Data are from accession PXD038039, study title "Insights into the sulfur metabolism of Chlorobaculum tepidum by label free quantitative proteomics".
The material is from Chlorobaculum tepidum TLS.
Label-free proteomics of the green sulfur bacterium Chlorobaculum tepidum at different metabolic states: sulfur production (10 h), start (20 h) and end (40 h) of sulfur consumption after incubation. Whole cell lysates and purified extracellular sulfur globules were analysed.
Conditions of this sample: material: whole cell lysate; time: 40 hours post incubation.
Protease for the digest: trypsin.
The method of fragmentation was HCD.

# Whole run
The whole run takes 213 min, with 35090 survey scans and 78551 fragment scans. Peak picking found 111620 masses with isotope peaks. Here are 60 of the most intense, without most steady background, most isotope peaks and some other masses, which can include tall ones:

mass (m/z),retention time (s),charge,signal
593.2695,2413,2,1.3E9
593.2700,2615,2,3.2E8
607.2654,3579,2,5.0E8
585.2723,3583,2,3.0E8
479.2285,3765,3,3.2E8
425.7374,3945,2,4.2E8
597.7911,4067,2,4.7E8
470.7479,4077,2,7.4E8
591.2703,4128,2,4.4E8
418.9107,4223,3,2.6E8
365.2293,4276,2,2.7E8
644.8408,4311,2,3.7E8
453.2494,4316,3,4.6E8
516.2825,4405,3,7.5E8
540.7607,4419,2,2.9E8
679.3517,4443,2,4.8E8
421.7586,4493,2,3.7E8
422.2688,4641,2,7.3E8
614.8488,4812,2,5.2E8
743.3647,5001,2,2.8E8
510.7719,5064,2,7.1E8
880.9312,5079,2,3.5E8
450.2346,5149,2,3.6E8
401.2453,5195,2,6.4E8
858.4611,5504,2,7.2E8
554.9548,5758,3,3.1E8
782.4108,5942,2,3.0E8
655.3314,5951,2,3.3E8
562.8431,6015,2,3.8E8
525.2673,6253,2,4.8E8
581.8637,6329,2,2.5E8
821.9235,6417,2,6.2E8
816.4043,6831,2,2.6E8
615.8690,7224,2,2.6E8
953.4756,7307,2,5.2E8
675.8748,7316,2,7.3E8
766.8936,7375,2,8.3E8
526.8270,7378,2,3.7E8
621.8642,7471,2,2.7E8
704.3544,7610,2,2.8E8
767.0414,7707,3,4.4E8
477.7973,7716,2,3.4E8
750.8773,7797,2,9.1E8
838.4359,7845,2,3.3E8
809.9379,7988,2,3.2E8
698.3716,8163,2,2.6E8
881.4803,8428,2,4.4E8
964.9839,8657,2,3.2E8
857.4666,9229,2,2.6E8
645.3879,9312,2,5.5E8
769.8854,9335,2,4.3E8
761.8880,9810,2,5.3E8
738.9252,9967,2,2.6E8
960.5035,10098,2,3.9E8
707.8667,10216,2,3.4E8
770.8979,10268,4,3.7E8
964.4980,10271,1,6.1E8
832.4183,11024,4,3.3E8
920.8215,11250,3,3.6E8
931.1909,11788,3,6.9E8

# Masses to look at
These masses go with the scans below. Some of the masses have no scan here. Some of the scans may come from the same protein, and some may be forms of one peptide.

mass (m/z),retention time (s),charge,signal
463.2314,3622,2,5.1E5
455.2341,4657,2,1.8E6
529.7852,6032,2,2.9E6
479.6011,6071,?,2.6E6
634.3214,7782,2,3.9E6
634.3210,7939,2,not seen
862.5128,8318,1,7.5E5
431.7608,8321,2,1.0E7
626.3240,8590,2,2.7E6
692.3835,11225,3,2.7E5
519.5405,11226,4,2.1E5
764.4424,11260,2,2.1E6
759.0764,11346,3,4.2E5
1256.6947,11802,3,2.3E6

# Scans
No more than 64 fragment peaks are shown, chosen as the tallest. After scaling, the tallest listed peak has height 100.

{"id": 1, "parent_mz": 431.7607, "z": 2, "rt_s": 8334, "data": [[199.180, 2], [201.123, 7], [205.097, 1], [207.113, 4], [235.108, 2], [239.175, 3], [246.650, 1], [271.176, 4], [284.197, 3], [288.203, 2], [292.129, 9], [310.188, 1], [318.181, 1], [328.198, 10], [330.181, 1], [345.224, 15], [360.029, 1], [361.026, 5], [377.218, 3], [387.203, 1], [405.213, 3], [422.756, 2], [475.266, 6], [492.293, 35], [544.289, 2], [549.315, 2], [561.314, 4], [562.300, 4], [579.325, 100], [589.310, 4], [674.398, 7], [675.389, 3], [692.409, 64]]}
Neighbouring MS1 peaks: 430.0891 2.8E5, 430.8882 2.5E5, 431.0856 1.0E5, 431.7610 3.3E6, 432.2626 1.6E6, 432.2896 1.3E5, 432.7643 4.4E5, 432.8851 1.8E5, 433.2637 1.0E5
Possible identities:
- GLLSFGLR (secure)
From: Uncharacterized protein (CT2101, Q8KAQ5)
Fragment annotation:
579.325 → y5
692.409 → y6
492.293 → y4
345.224 → y3
328.198 → y3-NH3
292.129 → int SFG
674.398 → y6-H2O
201.123 → int LS
475.266 → y4-NH3
562.300 → y5-NH3
271.176 → y2-NH3
207.113 → int SF-CO
561.314 → y5-H2O
284.197 → b3
405.213 → int LSFG
235.108 → int SF
422.756 → precursor-H2O++
288.203 → y2
318.181 → int FGL
246.650 → y4++
205.097 → int FG

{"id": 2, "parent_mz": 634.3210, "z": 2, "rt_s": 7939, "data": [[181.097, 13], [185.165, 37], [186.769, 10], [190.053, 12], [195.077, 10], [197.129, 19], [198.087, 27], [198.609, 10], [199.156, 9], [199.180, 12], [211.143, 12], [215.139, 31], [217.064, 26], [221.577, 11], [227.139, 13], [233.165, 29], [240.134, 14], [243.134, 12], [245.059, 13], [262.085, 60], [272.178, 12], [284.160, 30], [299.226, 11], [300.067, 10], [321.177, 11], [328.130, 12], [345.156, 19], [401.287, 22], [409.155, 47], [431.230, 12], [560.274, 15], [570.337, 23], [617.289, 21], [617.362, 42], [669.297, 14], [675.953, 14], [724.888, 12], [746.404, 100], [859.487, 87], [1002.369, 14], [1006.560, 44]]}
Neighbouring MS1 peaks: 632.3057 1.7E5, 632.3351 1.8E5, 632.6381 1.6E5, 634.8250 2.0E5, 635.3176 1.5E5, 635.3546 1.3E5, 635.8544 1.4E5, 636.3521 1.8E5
Possible identities:
- M(+15.99)NFIESELLR (secure)
From: Uncharacterized protein (CT2101, Q8KAQ5)
Fragment annotation:
746.404 → y6
859.487 → y7
262.085 → b2
409.155 → b3
1006.560 → y8
617.362 → y5
215.139 → int IE-CO
198.087 → b2-CH4SO
401.287 → y3
345.156 → b3-CH4SO
245.059 → b2-NH3
243.134 → int IE

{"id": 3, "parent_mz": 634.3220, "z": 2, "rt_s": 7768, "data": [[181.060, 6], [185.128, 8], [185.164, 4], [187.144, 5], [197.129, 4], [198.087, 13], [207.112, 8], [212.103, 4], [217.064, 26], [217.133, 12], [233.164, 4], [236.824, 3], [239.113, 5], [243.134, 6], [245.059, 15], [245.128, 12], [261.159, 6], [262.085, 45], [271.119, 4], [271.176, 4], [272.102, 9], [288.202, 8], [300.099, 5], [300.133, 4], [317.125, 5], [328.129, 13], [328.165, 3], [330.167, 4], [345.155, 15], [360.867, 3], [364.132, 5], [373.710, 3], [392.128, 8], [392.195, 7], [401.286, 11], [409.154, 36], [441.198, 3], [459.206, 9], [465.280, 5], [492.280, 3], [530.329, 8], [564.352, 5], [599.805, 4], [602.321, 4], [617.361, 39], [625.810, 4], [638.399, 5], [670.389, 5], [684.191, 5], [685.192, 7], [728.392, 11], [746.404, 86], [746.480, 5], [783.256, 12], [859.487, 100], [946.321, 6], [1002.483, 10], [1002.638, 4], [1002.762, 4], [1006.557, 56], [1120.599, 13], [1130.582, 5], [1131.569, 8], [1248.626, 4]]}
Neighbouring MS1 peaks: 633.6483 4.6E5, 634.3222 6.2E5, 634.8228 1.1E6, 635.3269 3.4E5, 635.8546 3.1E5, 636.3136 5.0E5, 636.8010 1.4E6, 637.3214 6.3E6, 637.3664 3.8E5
The same precursor as scan 2, but 3 min earlier. The peaks in common include that scan's b2, b3, y3, y5, y6, y7 and y8.
Possible identities:
- M(+15.99)NFIESELLR (secure)
From: Uncharacterized protein (CT2101, Q8KAQ5)
Fragment annotation:
859.487 → y7
746.404 → y6
1006.557 → y8
262.085 → b2
617.361 → y5
409.154 → b3
245.059 → b2-NH3
345.155 → b3-CH4SO
1120.599 → y9
198.087 → b2-CH4SO
728.392 → y6-H2O
401.286 → y3
459.206 → int IESE
530.329 → y4
392.128 → b3-NH3
288.202 → y2
243.134 → int IE
261.159 → int FI
271.176 → y2-NH3
330.167 → int IES
625.810 → precursor-NH3++
233.164 → int FI-CO
602.321 → precursor-CH4SO++
373.710 → y6++

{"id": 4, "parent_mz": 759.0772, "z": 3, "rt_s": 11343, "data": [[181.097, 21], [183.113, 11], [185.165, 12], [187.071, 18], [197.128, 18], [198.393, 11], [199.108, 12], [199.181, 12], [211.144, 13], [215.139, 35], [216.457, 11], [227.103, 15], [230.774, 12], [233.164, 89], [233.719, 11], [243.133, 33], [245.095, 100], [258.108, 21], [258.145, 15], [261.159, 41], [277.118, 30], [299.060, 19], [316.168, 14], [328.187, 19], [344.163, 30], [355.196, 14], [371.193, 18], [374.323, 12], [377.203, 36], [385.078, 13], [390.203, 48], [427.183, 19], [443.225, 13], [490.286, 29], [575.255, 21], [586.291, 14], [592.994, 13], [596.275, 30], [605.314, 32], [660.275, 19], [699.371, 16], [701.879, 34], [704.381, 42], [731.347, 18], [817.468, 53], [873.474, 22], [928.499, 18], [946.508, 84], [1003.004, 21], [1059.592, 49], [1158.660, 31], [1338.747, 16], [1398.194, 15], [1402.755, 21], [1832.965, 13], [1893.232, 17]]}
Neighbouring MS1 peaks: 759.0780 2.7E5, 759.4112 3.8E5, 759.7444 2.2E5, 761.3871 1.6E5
Possible identities:
- IFELAGELPM(+15.99)VIEIVDITEK (secure)
From: Uncharacterized protein (CT2101, Q8KAQ5)
Fragment annotation:
245.095 → int PM(+15.99)
233.164 → a2
946.508 → y8
817.468 → y7
1059.592 → y9
390.203 → b3
704.381 → y6
261.159 → b2
377.203 → y3
215.139 → int IT
701.879 → y12++
243.133 → int EL
605.314 → y5
1158.660 → y10
344.163 → int PM(+15.99)V
277.118 → int FE
490.286 → y4
873.474 → b8
258.108 → int AGE
1402.755 → y12
328.187 → int IVD
187.071 → int GE
371.193 → int ELAG
197.128 → int IT-H2O
928.499 → y8-H2O
699.371 → int PM(+15.99)VIEI
1338.747 → y12-CH4SO
258.145 → y2-H2O
586.291 → int PM(+15.99)VIE
211.144 → int LP

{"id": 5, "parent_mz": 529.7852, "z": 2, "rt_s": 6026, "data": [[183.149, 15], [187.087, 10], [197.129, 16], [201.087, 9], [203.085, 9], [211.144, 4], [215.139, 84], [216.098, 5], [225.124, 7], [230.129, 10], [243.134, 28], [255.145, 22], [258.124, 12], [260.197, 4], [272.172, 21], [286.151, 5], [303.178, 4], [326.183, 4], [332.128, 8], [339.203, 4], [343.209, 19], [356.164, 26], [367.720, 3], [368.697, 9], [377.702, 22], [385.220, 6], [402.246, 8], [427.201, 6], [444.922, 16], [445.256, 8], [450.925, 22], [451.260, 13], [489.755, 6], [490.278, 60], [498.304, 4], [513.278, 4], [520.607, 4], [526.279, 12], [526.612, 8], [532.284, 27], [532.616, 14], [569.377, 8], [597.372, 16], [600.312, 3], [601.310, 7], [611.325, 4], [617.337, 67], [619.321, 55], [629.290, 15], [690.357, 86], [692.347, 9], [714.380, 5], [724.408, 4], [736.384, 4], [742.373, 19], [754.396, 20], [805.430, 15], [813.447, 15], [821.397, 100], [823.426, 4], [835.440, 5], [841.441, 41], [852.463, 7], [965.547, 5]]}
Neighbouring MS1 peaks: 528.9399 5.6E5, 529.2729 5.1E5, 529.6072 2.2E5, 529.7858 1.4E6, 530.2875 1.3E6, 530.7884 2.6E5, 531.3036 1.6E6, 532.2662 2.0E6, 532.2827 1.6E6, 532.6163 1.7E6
Possible identities: no reliable match

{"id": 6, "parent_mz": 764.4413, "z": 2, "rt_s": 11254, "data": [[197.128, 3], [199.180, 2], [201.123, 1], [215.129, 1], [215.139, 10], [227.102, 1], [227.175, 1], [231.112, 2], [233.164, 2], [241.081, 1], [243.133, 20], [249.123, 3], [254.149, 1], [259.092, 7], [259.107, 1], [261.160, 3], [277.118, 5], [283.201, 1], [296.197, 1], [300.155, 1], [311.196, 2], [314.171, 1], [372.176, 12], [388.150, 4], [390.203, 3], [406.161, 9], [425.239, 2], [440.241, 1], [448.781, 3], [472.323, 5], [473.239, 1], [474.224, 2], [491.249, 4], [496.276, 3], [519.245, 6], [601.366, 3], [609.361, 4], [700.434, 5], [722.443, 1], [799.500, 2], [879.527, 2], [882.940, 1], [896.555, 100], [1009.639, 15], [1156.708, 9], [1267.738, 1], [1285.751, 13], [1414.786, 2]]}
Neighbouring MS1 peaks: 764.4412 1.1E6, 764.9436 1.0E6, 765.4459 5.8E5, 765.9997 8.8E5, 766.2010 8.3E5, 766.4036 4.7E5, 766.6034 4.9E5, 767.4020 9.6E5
Possible identities:
- IEEFLPVVEALLR (secure)
From: Uncharacterized protein (CT2101, Q8KAQ5)
Fragment annotation:
896.555 → y8
243.133 → b2
1009.639 → y9
1285.751 → y11
372.176 → b3
215.139 → a2
1156.708 → y10
406.161 → int EEF
259.092 → int EE
519.245 → b4
277.118 → int EF
472.323 → y4
700.434 → y6
491.249 → a4
609.361 → int PVVEAL
388.150 → int EEF-H2O
261.160 → int FL
197.128 → int PV
249.123 → int EF-CO
448.781 → y8++
601.366 → y5
496.276 → int PVVEA
390.203 → int EFL
799.500 → y7
199.180 → int LL-CO
233.164 → int FL-CO
879.527 → y8-NH3
425.239 → int PVVE
1414.786 → y12
241.081 → int EE-H2O
227.175 → int LL
296.197 → int PVV
259.107 → int EF-H2O
300.155 → int VEA
314.171 → int EAL
1267.738 → y11-H2O

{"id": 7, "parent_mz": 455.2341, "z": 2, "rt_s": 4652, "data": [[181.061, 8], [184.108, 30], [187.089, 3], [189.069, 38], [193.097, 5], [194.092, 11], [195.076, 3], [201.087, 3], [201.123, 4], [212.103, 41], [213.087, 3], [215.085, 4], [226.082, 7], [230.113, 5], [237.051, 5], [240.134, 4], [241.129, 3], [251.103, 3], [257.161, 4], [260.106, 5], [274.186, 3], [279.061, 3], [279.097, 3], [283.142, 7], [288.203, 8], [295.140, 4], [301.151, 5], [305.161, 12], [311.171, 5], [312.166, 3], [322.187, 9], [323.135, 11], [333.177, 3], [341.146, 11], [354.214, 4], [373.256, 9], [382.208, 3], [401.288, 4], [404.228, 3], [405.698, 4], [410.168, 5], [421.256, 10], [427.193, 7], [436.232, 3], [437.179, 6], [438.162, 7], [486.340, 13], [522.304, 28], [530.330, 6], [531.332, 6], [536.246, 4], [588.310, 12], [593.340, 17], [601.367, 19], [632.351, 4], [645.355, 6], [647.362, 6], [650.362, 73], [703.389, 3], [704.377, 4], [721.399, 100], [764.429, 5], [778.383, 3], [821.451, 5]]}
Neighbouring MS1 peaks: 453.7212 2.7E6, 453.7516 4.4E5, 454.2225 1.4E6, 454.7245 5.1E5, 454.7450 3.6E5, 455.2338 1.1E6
Possible identities:
- GMAGATVFR (secure)
From: Uncharacterized protein (CT2101, Q8KAQ5)
Fragment annotation:
721.399 → y7
650.362 → y6
212.103 → int GAT-H2O
189.069 → b2
522.304 → y4
593.340 → y5
305.161 → y2-NH3
421.256 → y3
322.187 → y2
230.113 → int GAT
301.151 → int AGAT
260.106 → b3
632.351 → y6-H2O
704.377 → y7-NH3
201.123 → int TV
404.228 → y3-NH3
703.389 → y7-H2O

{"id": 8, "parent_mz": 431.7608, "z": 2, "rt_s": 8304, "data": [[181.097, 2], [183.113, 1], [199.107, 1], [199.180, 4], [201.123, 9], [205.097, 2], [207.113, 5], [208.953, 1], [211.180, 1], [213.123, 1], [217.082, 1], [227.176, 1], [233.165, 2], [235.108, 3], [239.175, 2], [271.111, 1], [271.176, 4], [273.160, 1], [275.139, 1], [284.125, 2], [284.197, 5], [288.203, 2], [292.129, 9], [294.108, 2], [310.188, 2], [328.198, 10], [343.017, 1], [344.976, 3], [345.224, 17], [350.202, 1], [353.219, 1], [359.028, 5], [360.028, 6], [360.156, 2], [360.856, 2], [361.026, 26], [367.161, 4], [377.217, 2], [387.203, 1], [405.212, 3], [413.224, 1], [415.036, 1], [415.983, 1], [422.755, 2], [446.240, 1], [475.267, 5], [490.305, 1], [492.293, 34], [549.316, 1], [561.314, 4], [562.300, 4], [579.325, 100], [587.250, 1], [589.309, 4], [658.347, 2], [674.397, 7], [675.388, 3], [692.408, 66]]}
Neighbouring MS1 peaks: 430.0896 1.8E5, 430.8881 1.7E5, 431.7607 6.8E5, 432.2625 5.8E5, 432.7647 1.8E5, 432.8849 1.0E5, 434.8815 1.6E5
Same precursor as scan 1. Recurring here: scan 1's b3, y2, y3, y4, y5 and y6.
Possible identities:
- GLLSFGLR (secure)
From: Uncharacterized protein (CT2101, Q8KAQ5)
Fragment annotation:
579.325 → y5
692.408 → y6
492.293 → y4
345.224 → y3
328.198 → y3-NH3
292.129 → int SFG
201.123 → int LS
674.397 → y6-H2O
284.197 → b3
207.113 → int SF-CO
475.267 → y4-NH3
561.314 → y5-H2O
562.300 → y5-NH3
271.176 → y2-NH3
199.180 → int LL-CO
675.388 → y6-NH3
235.108 → int SF
405.212 → int LSFG
288.203 → y2
422.755 → precursor-H2O++
205.097 → int FG
227.176 → int LL
353.219 → b4-H2O
183.113 → int LS-H2O

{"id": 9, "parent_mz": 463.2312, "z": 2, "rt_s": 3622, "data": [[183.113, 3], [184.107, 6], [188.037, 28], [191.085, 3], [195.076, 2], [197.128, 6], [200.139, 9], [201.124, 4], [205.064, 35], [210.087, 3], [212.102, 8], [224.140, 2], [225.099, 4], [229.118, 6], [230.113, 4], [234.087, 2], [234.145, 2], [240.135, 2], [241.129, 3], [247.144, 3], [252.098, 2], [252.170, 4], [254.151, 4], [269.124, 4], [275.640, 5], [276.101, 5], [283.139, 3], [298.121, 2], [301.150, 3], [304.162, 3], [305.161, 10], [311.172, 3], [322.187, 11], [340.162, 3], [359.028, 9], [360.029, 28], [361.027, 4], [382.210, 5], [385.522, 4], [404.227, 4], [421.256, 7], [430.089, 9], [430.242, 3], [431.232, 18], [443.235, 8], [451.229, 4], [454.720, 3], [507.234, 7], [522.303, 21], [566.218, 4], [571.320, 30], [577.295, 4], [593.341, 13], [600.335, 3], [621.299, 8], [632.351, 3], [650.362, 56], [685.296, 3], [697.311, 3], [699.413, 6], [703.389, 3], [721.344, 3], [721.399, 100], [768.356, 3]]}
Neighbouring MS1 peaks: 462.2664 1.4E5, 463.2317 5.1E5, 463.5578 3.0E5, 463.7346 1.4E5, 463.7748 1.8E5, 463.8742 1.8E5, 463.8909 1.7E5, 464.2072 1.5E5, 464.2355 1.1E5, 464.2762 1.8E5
Against scan 7, this peptide measures about 15.99 Da heavier. Recurring here: scan 7's y2, y3, y4, y5, y6 and y7. Moved by the same mass: scan 7's b2 to 205.064, b3 to 276.101.
Possible identities:
- GM(+15.99)AGATVFR (secure)
From: Uncharacterized protein (CT2101, Q8KAQ5)
Fragment annotation:
721.399 → y7
650.362 → y6
205.064 → b2
522.303 → y4
431.232 → precursor-CH4SO++
593.341 → y5
322.187 → y2
305.161 → y2-NH3
212.102 → b3-CH4SO
421.256 → y3
276.101 → b3
230.113 → int GAT
404.227 → y3-NH3
201.124 → int TV
269.124 → b4-CH4SO
454.720 → precursor-NH3++
301.150 → int AGAT
632.351 → y6-H2O
703.389 → y7-H2O
183.113 → int TV-H2O
340.162 → b5-CH4SO
247.144 → int VF

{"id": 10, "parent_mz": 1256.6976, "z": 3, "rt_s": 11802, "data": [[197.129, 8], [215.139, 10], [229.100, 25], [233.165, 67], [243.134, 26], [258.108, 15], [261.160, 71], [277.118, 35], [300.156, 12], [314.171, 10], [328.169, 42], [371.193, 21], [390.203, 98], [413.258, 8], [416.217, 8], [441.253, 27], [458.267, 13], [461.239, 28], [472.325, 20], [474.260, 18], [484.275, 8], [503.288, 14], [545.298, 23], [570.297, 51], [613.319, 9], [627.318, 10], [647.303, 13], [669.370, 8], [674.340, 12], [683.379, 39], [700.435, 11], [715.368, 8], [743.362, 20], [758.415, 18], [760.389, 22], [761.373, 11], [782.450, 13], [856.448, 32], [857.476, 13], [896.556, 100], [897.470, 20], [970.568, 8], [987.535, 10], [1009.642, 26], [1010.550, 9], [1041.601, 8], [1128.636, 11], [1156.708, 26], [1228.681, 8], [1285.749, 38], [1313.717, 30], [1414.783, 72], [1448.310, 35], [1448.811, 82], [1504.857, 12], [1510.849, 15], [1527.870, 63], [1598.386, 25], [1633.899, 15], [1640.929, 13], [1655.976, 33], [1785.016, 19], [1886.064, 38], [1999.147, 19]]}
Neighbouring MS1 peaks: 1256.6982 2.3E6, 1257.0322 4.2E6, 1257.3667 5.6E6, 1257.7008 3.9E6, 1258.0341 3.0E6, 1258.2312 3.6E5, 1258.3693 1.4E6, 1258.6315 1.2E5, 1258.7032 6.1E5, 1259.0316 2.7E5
Compared with scan 6, the neutral mass is about 2240.20 Da heavier. The peaks in common include scan 6's y4, y6, y8, y9, y10, y11 and y12.
Possible identities:
- IFELAGELPMVIEIVDITEKIEEFLPVVEALLR (secure)
From: Uncharacterized protein (CT2101, Q8KAQ5)
Fragment annotation:
896.556 → y8
390.203 → b3
1448.811 → y25++ isotope
1414.783 → y12
261.160 → b2
233.165 → a2
1527.870 → y13
570.297 → int PMVIE
328.169 → int PMV
683.379 → int PMVIEI
1886.064 → y16
1285.749 → y11
1448.310 → y25++
277.118 → int FE
1655.976 → y14
1313.717 → b12
461.239 → int FELA
441.253 → int LPMV
243.134 → int EL
1156.708 → y10
1009.642 → y9
229.100 → int PM
760.389 → b7
371.193 → int ELAG
472.325 → y4
1785.016 → y15
1999.147 → y17
258.108 → int AGE
1510.849 → y13-NH3
503.288 → b4
1504.857 → y26++
300.156 → int GEL
700.435 → y6
314.171 → int ELA
215.139 → int IT
197.129 → int PV

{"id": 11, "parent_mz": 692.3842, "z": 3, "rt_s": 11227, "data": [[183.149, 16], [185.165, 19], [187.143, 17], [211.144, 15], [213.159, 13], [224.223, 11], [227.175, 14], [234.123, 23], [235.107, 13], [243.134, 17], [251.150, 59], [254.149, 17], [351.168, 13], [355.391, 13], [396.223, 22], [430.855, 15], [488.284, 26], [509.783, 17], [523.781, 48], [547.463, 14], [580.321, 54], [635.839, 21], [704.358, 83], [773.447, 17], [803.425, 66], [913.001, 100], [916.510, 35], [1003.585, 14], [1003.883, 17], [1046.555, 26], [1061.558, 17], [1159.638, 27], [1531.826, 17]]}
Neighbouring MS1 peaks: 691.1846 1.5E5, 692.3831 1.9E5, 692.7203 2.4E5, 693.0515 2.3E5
Possible identities:
- LHHRPLYELLVSEALER (probable)
From: Uncharacterized protein (CT2101, Q8KAQ5)
Fragment annotation:
913.001 → y15++
704.358 → y6
803.425 → y7
251.150 → b2
580.321 → b9++
523.781 → b8++
916.510 → y8
1159.638 → b9
1046.555 → b8
488.284 → y4
185.165 → int LV-CO
243.134 → int EL
1531.826 → y13
183.149 → int PL-CO
211.144 → int PL
227.175 → int LL
213.159 → int LV

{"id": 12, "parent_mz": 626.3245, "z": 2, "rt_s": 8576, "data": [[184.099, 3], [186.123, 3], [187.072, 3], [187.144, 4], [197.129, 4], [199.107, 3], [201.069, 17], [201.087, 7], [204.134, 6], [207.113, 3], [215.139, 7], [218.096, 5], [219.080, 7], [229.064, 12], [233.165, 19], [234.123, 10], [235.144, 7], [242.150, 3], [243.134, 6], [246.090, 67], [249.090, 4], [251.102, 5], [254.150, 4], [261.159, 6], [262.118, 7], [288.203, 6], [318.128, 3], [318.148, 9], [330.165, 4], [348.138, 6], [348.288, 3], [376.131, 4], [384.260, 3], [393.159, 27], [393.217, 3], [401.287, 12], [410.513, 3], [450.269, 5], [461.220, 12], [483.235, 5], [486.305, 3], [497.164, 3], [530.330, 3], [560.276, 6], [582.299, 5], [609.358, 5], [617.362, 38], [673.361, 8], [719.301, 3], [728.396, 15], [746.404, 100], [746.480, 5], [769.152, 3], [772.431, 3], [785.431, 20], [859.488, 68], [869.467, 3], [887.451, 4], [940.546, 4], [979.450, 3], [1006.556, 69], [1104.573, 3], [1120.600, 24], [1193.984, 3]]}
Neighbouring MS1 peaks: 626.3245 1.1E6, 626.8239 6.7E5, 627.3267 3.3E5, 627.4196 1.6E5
Against scan 2, the neutral mass is about 15.99 Da lighter. The peaks in common include that scan's y3, y5, y6, y7 and y8. Shifted by that mass: that scan's b2 to 246.090, b3 to 393.159.
Possible identities:
- MNFIESELLR (secure)
From: Uncharacterized protein (CT2101, Q8KAQ5)
Fragment annotation:
746.404 → y6
1006.556 → y8
859.488 → y7
246.090 → b2
617.362 → y5
393.159 → b3
1120.600 → y9
233.165 → int FI-CO
728.396 → y6-H2O
229.064 → b2-NH3
401.287 → y3
234.123 → int NF-CO
262.118 → int NF
215.139 → int IE-CO
243.134 → int IE
261.159 → int FI
288.203 → y2
218.096 → a2
376.131 → b3-NH3
330.165 → int IES
530.330 → y4
384.260 → y3-NH3

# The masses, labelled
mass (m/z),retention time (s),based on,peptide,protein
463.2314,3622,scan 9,GM(+15.99)AGATVFR,Uncharacterized protein (Q8KAQ5)
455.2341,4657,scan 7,GMAGATVFR,Uncharacterized protein (Q8KAQ5)
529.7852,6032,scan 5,unlabelled,-
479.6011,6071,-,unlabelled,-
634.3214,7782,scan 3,M(+15.99)NFIESELLR,Uncharacterized protein (Q8KAQ5)
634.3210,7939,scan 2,M(+15.99)NFIESELLR,Uncharacterized protein (Q8KAQ5)
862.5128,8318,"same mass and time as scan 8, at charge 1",GLLSFGLR,Uncharacterized protein (Q8KAQ5)
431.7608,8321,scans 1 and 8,GLLSFGLR,Uncharacterized protein (Q8KAQ5)
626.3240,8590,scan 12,MNFIESELLR,Uncharacterized protein (Q8KAQ5)
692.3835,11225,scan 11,LHHRPLYELLVSEALER,Uncharacterized protein (Q8KAQ5)
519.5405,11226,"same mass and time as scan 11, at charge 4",LHHRPLYELLVSEALER,Uncharacterized protein (Q8KAQ5)
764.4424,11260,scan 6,IEEFLPVVEALLR,Uncharacterized protein (Q8KAQ5)
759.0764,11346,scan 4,IFELAGELPM(+15.99)VIEIVDITEK,Uncharacterized protein (Q8KAQ5)
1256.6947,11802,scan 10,IFELAGELPMVIEIVDITEKIEEFLPVVEALLR,Uncharacterized protein (Q8KAQ5)

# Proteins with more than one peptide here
- Scans 1, 2, 3, 4, 6, 7, 8, 9, 10, 11 and 12: 7 peptides of Uncharacterized protein (CT2101, Q8KAQ5). These scans cover residues 1-10, 19-52 and 60-92 of its 110 residues.